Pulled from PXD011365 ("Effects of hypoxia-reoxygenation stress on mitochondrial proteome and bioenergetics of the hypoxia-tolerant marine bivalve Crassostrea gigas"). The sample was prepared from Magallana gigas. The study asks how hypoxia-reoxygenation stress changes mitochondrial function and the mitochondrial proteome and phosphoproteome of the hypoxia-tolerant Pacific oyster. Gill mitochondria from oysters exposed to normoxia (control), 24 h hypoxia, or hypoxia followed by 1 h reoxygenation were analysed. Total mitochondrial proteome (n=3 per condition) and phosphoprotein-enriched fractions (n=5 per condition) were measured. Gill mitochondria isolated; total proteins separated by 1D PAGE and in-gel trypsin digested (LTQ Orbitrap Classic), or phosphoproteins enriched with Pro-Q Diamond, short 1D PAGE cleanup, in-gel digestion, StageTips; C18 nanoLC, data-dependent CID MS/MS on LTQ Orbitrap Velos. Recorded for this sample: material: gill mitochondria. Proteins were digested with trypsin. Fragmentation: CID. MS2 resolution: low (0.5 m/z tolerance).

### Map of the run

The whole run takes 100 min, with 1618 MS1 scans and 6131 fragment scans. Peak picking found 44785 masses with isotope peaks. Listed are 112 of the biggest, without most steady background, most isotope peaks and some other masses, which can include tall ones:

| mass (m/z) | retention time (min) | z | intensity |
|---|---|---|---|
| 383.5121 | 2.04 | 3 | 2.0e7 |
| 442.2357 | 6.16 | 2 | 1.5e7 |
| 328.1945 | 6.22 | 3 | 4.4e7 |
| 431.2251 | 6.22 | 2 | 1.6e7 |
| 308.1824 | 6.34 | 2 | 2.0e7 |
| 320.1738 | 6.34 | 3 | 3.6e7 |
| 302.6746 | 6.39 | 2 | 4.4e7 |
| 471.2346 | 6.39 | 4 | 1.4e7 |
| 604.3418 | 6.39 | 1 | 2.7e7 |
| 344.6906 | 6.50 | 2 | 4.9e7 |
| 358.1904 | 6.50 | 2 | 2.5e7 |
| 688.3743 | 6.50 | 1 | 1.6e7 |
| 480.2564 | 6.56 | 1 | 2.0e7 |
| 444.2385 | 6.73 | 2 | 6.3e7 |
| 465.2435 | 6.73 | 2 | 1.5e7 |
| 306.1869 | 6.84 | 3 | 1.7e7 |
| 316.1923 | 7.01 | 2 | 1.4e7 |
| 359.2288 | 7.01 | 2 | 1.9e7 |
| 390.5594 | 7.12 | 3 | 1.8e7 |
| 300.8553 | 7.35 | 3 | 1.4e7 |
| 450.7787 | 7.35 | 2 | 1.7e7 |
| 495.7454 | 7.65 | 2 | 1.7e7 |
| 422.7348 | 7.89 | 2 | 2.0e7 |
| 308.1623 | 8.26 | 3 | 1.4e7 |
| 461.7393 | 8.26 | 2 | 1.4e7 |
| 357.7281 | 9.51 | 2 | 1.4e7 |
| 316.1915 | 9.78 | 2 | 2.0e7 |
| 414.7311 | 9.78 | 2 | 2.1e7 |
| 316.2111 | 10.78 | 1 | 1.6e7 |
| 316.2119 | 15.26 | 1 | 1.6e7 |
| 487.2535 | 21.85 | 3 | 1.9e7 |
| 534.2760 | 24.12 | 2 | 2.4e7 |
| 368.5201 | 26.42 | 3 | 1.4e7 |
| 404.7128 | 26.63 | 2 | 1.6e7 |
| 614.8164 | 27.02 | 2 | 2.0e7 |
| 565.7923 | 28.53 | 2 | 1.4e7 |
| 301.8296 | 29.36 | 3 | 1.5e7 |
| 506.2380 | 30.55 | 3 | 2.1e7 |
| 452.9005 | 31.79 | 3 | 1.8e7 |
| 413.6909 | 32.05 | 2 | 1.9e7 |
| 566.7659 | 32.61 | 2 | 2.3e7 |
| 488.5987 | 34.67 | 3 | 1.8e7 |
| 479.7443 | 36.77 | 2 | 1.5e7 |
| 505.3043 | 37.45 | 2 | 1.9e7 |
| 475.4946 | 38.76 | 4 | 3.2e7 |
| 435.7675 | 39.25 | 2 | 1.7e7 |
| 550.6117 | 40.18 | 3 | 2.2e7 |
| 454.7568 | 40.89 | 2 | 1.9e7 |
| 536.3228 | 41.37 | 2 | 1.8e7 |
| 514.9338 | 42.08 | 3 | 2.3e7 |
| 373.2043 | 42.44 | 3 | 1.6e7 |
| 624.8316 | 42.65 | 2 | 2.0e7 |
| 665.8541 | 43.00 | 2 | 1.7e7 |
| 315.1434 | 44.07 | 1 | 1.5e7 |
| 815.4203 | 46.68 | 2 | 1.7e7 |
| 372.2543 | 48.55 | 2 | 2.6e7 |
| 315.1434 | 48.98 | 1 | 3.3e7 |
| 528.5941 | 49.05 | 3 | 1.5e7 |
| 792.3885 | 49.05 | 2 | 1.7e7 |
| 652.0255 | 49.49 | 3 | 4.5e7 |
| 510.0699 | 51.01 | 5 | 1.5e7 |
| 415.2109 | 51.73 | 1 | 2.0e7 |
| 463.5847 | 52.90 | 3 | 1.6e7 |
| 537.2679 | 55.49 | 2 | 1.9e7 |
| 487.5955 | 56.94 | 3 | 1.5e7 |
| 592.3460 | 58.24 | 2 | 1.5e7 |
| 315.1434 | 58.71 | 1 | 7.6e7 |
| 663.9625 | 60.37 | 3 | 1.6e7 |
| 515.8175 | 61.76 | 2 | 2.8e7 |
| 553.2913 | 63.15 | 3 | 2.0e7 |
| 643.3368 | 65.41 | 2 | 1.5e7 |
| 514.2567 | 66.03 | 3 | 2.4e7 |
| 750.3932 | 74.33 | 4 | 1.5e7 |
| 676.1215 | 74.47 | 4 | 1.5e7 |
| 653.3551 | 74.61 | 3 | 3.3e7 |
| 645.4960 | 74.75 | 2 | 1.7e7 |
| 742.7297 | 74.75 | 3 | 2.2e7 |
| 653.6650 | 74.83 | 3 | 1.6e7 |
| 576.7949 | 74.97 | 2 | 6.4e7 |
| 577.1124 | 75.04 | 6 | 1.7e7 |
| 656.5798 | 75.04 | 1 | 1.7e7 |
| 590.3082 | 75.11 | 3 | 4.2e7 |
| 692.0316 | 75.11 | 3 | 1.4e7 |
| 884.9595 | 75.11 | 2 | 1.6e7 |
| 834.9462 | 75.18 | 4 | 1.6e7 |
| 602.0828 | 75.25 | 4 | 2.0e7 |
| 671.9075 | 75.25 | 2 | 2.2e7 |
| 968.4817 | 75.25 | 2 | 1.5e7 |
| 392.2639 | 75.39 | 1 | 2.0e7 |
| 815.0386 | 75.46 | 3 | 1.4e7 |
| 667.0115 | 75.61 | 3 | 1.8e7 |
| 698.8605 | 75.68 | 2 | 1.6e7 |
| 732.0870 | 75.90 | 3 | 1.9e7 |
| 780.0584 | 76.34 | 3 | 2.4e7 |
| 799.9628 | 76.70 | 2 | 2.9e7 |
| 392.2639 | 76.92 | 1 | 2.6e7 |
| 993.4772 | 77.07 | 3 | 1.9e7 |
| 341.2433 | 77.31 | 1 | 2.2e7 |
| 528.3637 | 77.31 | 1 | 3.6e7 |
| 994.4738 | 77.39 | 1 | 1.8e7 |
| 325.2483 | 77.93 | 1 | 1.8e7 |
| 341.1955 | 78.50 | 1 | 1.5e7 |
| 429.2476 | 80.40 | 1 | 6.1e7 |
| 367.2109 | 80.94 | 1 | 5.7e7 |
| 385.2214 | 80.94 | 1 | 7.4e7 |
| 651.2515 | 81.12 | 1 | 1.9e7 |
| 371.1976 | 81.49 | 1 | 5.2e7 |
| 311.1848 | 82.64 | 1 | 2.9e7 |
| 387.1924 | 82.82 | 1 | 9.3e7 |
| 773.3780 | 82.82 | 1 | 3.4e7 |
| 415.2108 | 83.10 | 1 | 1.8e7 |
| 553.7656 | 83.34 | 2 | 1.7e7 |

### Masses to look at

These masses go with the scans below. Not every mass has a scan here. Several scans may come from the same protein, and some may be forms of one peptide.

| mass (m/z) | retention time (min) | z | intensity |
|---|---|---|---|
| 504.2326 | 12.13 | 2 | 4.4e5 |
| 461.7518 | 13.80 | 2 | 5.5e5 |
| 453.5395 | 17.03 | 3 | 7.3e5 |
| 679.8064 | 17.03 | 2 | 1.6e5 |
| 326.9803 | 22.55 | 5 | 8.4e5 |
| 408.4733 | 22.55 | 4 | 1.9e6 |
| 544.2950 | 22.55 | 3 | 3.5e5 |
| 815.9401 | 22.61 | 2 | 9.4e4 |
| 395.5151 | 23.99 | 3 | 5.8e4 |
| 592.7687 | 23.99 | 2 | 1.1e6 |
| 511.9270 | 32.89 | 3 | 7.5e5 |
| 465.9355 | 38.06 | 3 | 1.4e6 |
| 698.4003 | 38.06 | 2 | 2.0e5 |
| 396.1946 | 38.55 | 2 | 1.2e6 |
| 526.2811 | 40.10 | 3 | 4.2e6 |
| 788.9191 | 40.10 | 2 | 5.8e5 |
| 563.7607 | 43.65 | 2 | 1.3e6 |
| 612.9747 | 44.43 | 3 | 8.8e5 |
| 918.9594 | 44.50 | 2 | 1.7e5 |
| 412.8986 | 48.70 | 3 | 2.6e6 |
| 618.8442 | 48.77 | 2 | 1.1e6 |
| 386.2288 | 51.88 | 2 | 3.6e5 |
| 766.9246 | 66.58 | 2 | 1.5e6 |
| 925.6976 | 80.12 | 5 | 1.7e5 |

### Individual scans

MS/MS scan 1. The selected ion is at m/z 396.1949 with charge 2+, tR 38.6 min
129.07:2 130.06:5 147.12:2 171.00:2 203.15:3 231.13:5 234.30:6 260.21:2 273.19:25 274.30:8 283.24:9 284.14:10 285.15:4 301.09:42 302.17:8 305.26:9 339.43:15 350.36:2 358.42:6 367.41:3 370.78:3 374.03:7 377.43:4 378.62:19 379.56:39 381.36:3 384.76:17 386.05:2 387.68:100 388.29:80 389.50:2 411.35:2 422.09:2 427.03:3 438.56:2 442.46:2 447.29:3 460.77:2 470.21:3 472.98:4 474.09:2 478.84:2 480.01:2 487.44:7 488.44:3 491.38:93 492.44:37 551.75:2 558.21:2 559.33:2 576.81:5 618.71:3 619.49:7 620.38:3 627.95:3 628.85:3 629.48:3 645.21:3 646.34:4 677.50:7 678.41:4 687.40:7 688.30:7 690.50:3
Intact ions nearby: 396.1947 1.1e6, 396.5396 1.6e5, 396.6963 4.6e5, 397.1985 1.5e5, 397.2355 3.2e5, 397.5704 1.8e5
What it could be: unidentified

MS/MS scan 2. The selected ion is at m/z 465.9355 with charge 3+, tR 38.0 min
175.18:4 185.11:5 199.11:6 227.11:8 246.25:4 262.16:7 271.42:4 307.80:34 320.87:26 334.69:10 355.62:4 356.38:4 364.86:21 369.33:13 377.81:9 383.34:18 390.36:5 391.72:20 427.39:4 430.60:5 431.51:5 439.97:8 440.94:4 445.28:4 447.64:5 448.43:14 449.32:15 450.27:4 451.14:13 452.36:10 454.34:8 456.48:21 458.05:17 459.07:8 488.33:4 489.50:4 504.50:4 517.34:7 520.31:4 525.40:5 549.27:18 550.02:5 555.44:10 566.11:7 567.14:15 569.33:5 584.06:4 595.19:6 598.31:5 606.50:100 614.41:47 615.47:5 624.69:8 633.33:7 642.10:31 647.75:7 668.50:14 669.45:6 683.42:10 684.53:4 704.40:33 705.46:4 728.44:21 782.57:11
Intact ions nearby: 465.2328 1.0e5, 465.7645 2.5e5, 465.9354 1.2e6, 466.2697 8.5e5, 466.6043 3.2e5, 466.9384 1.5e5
What it could be:
#1 LADRLVNPEQIK (99%)
From: Glycosyl hydrolase family 13 catalytic domain-containing protein (A0A8W8I5U2, Magallana gigas)
Explained peaks: 185.11: b2, 307.80: y5²⁺, 334.69: b6²⁺, 364.86: y6²⁺, 391.72: b7²⁺, 517.34: y4, 549.27: y9²⁺, 569.33: b5, 606.50: y10²⁺, 614.41: y5, 615.47: y5+i, 642.10: y11²⁺, 668.50: b6, 669.45: b6+i, 728.44: y6, 782.57: b7

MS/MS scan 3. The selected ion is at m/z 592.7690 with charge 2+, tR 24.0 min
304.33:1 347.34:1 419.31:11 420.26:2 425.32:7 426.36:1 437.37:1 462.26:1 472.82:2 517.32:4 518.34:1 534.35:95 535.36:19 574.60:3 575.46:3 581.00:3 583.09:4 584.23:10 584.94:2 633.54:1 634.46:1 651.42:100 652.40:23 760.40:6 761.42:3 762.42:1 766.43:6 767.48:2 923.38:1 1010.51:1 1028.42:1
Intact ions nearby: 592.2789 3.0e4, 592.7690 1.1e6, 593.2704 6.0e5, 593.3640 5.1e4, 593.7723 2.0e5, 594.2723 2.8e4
What it could be:
#1 RFDDPEYSR (99%)
From: Centrosome and spindle pole-associated protein 1 (A0A8W8KKN8, Magallana gigas)
Explained peaks: 419.31: b3, 420.26: b3+i, 425.32: y3, 426.36: y3+i, 517.32: b4-NH3, 518.34: b4-NH3+i, 534.35: b4, 535.36: b4+i, 651.42: y5, 652.40: y5+i, 760.40: b6, 761.42: b6+i, 766.43: y6, 767.48: y6+i

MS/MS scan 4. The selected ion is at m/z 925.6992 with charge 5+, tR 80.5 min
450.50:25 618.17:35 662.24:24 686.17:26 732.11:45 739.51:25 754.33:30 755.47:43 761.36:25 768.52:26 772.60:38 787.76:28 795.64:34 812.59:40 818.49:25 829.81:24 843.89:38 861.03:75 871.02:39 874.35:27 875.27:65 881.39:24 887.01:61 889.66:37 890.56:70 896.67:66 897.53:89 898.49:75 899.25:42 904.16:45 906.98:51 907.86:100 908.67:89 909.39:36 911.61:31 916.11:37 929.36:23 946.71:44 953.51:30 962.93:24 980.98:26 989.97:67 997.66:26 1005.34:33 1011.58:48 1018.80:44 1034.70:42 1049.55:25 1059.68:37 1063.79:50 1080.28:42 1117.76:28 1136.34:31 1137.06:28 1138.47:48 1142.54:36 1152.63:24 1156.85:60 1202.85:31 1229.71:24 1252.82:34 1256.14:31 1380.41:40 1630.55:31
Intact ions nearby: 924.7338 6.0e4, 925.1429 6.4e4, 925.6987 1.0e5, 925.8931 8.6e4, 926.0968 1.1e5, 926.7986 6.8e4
What it could be: no reliable match

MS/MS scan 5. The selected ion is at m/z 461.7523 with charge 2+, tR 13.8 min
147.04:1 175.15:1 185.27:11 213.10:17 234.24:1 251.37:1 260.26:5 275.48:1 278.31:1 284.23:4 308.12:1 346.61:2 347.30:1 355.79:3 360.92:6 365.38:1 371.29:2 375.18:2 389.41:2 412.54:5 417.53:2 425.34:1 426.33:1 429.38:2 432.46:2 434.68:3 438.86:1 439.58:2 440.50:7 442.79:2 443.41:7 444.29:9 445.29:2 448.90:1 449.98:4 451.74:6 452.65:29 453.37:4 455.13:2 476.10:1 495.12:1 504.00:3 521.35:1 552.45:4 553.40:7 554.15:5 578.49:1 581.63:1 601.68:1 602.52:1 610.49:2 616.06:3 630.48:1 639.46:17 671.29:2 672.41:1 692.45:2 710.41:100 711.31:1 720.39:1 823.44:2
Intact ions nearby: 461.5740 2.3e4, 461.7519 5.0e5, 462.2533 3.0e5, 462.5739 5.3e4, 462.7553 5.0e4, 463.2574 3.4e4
What it could be:
#1 VLASYNQK (99%)
From: Centrosome and spindle pole-associated protein 1 (A0A8W8KKN8, Magallana gigas)
Explained peaks: 185.27: a2, 213.10: b2, 284.23: b3, 355.79: y6²⁺, 389.41: y3, 452.65: precursor-H2O²⁺, 552.45: y4, 639.46: y5, 692.45: y6-H2O, 710.41: y6, 711.31: y6+i, 823.44: y7

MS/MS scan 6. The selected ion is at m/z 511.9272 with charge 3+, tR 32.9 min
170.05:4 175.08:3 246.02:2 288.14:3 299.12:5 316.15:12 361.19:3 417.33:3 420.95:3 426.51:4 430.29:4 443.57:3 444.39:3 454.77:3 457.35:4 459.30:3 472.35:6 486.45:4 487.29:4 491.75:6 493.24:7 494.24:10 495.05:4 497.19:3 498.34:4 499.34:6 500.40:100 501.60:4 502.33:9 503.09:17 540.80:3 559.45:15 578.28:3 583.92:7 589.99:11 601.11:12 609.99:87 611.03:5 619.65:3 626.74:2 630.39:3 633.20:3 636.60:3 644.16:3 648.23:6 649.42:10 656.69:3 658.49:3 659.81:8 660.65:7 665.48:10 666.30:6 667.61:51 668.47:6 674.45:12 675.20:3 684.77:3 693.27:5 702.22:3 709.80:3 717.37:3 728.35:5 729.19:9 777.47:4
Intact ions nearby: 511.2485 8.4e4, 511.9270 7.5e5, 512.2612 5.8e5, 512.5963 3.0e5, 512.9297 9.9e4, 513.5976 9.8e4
What it could be:
#1 WETSGNPIYKNPK (90%)
From: Integrin beta (A0A8W8MDA9, Magallana gigas)
Explained peaks: 288.14: a2, 316.15: b2, 559.45: y10²⁺, 601.11: y11-H2O²⁺, 609.99: y11²⁺, 649.42: y5, 665.48: y12-H2O²⁺, 674.45: y12²⁺

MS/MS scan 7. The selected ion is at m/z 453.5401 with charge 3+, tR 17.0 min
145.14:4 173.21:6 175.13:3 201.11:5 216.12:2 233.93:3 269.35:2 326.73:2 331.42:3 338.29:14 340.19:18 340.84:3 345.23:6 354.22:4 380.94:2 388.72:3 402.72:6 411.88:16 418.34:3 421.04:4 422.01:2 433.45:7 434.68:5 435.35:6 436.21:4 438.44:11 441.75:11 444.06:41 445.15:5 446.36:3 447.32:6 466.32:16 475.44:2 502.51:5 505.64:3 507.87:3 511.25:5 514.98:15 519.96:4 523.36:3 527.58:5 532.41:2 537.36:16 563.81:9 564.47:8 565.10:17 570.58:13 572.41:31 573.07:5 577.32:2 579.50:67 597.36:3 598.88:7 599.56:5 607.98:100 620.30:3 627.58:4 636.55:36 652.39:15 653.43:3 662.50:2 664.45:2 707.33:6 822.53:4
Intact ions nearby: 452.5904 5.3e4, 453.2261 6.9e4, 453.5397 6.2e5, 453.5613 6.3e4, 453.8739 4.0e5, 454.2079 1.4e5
What it could be:
#1 SGADRGYDAQYR (99%)
From: Centrosome and spindle pole-associated protein 1 (A0A8W8KKN8, Magallana gigas)
Explained peaks: 145.14: b2, 175.13: y1, 216.12: b3, 338.29: y2, 354.22: b7²⁺, 411.88: b8²⁺, 438.44: b9-H2O²⁺, 466.32: y3, 511.25: b10²⁺, 514.98: y8²⁺, 537.36: y4, 572.41: y9²⁺, 607.98: y10²⁺, 636.55: y11²⁺, 652.39: y5, 653.43: y5+i, 707.33: b7, 822.53: b8

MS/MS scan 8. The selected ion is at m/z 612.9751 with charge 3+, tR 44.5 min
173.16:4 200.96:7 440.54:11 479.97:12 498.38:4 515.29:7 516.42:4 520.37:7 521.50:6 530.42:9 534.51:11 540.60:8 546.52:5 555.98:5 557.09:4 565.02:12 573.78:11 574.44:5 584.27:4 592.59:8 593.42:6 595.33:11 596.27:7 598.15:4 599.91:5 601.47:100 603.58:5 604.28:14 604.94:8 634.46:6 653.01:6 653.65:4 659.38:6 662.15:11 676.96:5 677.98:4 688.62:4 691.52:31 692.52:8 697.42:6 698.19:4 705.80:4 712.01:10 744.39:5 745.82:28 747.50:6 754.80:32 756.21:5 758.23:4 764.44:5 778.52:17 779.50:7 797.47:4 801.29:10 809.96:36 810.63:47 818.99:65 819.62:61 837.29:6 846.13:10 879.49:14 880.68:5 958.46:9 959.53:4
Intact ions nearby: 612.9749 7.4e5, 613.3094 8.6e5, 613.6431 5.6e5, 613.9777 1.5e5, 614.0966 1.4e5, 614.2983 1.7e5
What it could be:
#1 SLENAKWETSGNPIYK (99%)
From: Integrin beta (A0A8W8MDA9, Magallana gigas)
Explained peaks: 173.16: a2, 440.54: y8²⁺, 479.97: b8²⁺, 515.29: b5, 520.37: y4, 530.42: b9²⁺, 565.02: b10-H2O²⁺, 573.78: b10²⁺, 634.46: y5, 659.38: b12²⁺, 662.15: y11²⁺, 691.52: y6, 692.52: y6+i, 697.42: y12²⁺, 754.80: y13²⁺, 764.44: b14²⁺, 778.52: y7, 779.50: y7+i, 809.96: y14-H2O²⁺, 818.99: y14²⁺, 846.13: b15²⁺, 879.49: y8, 880.68: y8+i, 958.46: b8, 959.53: b8+i

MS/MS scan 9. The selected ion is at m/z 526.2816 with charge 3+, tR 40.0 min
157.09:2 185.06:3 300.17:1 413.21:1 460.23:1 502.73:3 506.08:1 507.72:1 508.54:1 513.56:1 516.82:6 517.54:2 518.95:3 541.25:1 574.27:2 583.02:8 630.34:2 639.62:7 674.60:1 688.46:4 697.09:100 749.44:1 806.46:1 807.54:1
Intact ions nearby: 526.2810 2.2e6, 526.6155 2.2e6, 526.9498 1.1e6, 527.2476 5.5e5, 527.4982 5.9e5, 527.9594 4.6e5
What it could be:
#1 AIDLQDKYQNIGAK (90%)
From: Heat shock protein 60 (A0A8W8MC43, Magallana gigas)
Explained peaks: 185.06: b2, 300.17: b3, 413.21: b4, 502.73: y13³⁺, 518.95: y9²⁺, 541.25: b5, 583.02: y10²⁺, 639.62: y11²⁺, 697.09: y12²⁺

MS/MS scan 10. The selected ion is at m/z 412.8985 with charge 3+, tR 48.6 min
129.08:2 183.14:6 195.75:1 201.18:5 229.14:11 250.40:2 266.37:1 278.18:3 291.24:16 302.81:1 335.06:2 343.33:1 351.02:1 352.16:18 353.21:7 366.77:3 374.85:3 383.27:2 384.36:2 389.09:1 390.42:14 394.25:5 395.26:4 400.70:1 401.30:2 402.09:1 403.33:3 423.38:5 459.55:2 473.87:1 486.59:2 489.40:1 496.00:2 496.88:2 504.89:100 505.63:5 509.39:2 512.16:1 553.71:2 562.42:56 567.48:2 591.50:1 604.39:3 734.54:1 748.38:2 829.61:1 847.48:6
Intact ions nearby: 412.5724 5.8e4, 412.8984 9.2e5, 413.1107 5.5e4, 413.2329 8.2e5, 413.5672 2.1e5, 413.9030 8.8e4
What it could be:
#1 LDYLKDVVGSK (99%)
From: Glycosyl hydrolase family 13 catalytic domain-containing protein (A0A8W8I5U2, Magallana gigas)
Explained peaks: 129.08: y1-H2O, 201.18: a2, 229.14: b2, 291.24: y3, 366.77: y7²⁺, 374.85: b6²⁺, 390.42: y4, 423.38: y8²⁺, 489.40: y5, 504.89: y9²⁺, 562.42: y10²⁺, 604.39: y6, 847.48: b7

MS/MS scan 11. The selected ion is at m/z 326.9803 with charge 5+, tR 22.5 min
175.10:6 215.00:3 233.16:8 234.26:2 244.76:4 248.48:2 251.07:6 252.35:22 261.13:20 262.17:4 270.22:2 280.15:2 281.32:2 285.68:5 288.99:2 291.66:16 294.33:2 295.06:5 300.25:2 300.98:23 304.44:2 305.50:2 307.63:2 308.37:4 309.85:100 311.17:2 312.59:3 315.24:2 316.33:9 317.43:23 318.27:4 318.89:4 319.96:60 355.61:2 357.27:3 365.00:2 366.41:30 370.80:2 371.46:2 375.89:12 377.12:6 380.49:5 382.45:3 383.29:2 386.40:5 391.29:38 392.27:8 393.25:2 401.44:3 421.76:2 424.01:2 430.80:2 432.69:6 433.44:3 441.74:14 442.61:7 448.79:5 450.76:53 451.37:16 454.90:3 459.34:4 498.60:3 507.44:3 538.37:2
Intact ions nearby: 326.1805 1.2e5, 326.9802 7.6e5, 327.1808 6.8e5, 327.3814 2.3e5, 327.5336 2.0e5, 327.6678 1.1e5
What it could be:
#1 EKSASDLQRELINK (85%)
From: U5 small nuclear ribonucleoprotein 200 kDa helicase (CGI_10008584, K1QV13, Magallana gigas)
Explained peaks: 252.35: b5²⁺, 261.13: y2, 300.98: y7³⁺ or b6-H2O²⁺, 309.85: b6²⁺, 366.41: b7²⁺, 441.74: y7-H2O²⁺, 450.76: y7²⁺

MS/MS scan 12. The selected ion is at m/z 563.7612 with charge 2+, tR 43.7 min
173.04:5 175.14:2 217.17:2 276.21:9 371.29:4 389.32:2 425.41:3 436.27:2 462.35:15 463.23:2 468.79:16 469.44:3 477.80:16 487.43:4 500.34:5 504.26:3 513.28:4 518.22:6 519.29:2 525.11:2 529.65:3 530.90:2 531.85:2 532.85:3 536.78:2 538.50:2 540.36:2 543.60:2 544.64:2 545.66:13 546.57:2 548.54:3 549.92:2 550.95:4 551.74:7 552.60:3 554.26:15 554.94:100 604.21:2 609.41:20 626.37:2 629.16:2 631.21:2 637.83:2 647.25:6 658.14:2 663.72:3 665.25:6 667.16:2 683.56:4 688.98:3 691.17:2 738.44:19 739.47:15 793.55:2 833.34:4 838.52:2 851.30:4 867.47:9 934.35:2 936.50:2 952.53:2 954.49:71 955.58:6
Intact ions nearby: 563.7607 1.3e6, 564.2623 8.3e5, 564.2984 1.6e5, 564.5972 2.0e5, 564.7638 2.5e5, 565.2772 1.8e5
What it could be:
#1 TASEEFWTR (99%)
From: Transporter (CGI_10012490, K1QN64, Magallana gigas)
Explained peaks: 173.04: b2, 175.14: y1, 276.21: y2, 371.29: b4-H2O, 462.35: y3, 463.23: y3+i, 468.79: y7-H2O²⁺, 477.80: y7²⁺, 500.34: b5-H2O, 513.28: y8²⁺, 518.22: b5, 519.29: b5+i, 554.94: precursor-H2O²⁺, 609.41: y4, 647.25: b6-H2O, 665.25: b6, 738.44: y5, 833.34: b7-H2O, 851.30: b7, 867.47: y6, 934.35: b8-H2O, 936.50: y7-H2O, 954.49: y7, 955.58: y7+i

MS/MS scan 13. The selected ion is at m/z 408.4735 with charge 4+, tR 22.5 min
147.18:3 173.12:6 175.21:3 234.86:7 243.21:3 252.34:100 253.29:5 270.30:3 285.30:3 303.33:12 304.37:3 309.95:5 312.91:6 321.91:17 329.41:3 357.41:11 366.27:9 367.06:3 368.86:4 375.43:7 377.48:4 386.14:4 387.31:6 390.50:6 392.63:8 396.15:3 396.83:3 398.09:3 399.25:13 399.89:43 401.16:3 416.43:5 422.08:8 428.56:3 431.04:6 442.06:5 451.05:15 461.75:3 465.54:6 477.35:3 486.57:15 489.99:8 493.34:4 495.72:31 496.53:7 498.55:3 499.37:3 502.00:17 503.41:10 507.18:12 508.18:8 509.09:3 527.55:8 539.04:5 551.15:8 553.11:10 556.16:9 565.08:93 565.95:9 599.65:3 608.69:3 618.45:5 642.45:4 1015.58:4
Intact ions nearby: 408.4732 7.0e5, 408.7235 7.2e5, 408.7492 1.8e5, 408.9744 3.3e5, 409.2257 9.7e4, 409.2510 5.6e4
Same neutral mass as scan 11, at another charge and at about the same time. Shared peaks include scan 11's b5²⁺, b7²⁺ and y7²⁺.
What it could be:
#1 EKSASDLQRELINK (98%)
From: U5 small nuclear ribonucleoprotein 200 kDa helicase (CGI_10008584, K1QV13, Magallana gigas)
Explained peaks: 147.18: y1, 252.34: b5²⁺, 366.27: b7²⁺, 399.25: b4-NH3, 451.05: y7²⁺, 495.72: b13³⁺, 503.41: b5, 507.18: y8²⁺, 556.16: y9-H2O²⁺ or y9-NH3²⁺, 565.08: y9²⁺, 618.45: b6, 1015.58: b9

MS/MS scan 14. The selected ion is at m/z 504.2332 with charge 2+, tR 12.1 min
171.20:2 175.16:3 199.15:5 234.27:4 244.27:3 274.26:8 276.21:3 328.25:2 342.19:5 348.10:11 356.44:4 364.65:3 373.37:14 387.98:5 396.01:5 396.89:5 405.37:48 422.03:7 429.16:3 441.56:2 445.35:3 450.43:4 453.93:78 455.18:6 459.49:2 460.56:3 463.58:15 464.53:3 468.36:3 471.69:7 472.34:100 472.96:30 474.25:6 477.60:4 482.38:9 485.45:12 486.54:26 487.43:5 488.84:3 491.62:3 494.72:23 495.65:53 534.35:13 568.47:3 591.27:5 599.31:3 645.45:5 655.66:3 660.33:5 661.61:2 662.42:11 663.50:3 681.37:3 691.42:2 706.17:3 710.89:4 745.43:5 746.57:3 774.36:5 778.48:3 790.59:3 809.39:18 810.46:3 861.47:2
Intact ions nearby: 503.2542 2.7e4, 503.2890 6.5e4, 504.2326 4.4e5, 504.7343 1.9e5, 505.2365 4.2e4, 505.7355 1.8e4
What it could be:
#1 TPM(+15.99)QWNSK (99%)
From: Glycosyl hydrolase family 13 catalytic domain-containing protein (A0A8W8I5U2, Magallana gigas)
Explained peaks: 171.20: a2, 199.15: b2, 234.27: y2, 328.25: b3-H2O, 348.10: y3, 405.37: y6²⁺, 453.93: y7²⁺, 474.25: b4, 495.65: precursor-H2O²⁺, 534.35: y4, 660.33: b5, 662.42: y5, 663.50: y5+i, 774.36: b6, 809.39: y6, 810.46: y6+i, 861.47: b7

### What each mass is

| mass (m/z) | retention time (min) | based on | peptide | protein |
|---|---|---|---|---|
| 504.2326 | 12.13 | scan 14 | TPM(+15.99)QWNSK | Glycosyl hydrolase family 13 catalytic domain-containing protein (A0A8W8I5U2) |
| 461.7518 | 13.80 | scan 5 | VLASYNQK | Centrosome and spindle pole-associated protein 1 (A0A8W8KKN8) |
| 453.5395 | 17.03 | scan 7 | SGADRGYDAQYR | Centrosome and spindle pole-associated protein 1 (A0A8W8KKN8) |
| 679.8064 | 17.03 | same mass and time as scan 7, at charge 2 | SGADRGYDAQYR | Centrosome and spindle pole-associated protein 1 (A0A8W8KKN8) |
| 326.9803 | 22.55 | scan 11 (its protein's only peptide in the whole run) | EKSASDLQRELINK | U5 small nuclear ribonucleoprotein 200 kDa helicase (K1QV13) (rests on one peptide) |
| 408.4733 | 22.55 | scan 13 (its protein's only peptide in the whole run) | EKSASDLQRELINK | U5 small nuclear ribonucleoprotein 200 kDa helicase (K1QV13) (rests on one peptide) |
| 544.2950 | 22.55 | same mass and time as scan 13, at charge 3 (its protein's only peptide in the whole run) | EKSASDLQRELINK | U5 small nuclear ribonucleoprotein 200 kDa helicase (K1QV13) (rests on one peptide) |
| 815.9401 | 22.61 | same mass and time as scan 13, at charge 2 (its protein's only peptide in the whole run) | EKSASDLQRELINK | U5 small nuclear ribonucleoprotein 200 kDa helicase (K1QV13) (rests on one peptide) |
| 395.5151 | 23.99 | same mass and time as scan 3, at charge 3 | RFDDPEYSR | Centrosome and spindle pole-associated protein 1 (A0A8W8KKN8) |
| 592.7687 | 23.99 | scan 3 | RFDDPEYSR | Centrosome and spindle pole-associated protein 1 (A0A8W8KKN8) |
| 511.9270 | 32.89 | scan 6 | WETSGNPIYKNPK | Integrin beta (A0A8W8MDA9) |
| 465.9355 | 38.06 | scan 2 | LADRLVNPEQIK | Glycosyl hydrolase family 13 catalytic domain-containing protein (A0A8W8I5U2) |
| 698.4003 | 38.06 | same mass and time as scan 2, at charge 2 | LADRLVNPEQIK | Glycosyl hydrolase family 13 catalytic domain-containing protein (A0A8W8I5U2) |
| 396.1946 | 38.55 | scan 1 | unknown | - |
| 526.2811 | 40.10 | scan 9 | AIDLQDKYQNIGAK | Heat shock protein 60 (A0A8W8MC43) |
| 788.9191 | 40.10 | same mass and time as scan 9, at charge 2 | AIDLQDKYQNIGAK | Heat shock protein 60 (A0A8W8MC43) |
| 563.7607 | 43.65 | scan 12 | TASEEFWTR | Transporter (K1QN64) |
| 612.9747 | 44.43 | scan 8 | SLENAKWETSGNPIYK | Integrin beta (A0A8W8MDA9) |
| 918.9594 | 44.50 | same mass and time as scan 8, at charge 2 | SLENAKWETSGNPIYK | Integrin beta (A0A8W8MDA9) |
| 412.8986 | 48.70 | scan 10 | LDYLKDVVGSK | Glycosyl hydrolase family 13 catalytic domain-containing protein (A0A8W8I5U2) |
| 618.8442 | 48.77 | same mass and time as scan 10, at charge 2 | LDYLKDVVGSK | Glycosyl hydrolase family 13 catalytic domain-containing protein (A0A8W8I5U2) |
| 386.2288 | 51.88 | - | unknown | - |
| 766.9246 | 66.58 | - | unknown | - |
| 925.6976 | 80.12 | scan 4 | unknown | - |

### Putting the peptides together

- Scans 2, 10 and 14: 3 peptides of Glycosyl hydrolase family 13 catalytic domain-containing protein (A0A8W8I5U2, Magallana gigas). These scans cover residues 144-154, 432-443 and 480-487 of its 622 residues.
- Scans 3, 5 and 7: 3 peptides of Centrosome and spindle pole-associated protein 1 (A0A8W8KKN8, Magallana gigas). These scans cover residues 617-624 and 863-883 of its 887 residues.
- Scans 6 and 8: 2 peptides of Integrin beta (A0A8W8MDA9, Magallana gigas). These scans cover residues 505-523 of its 1361 residues.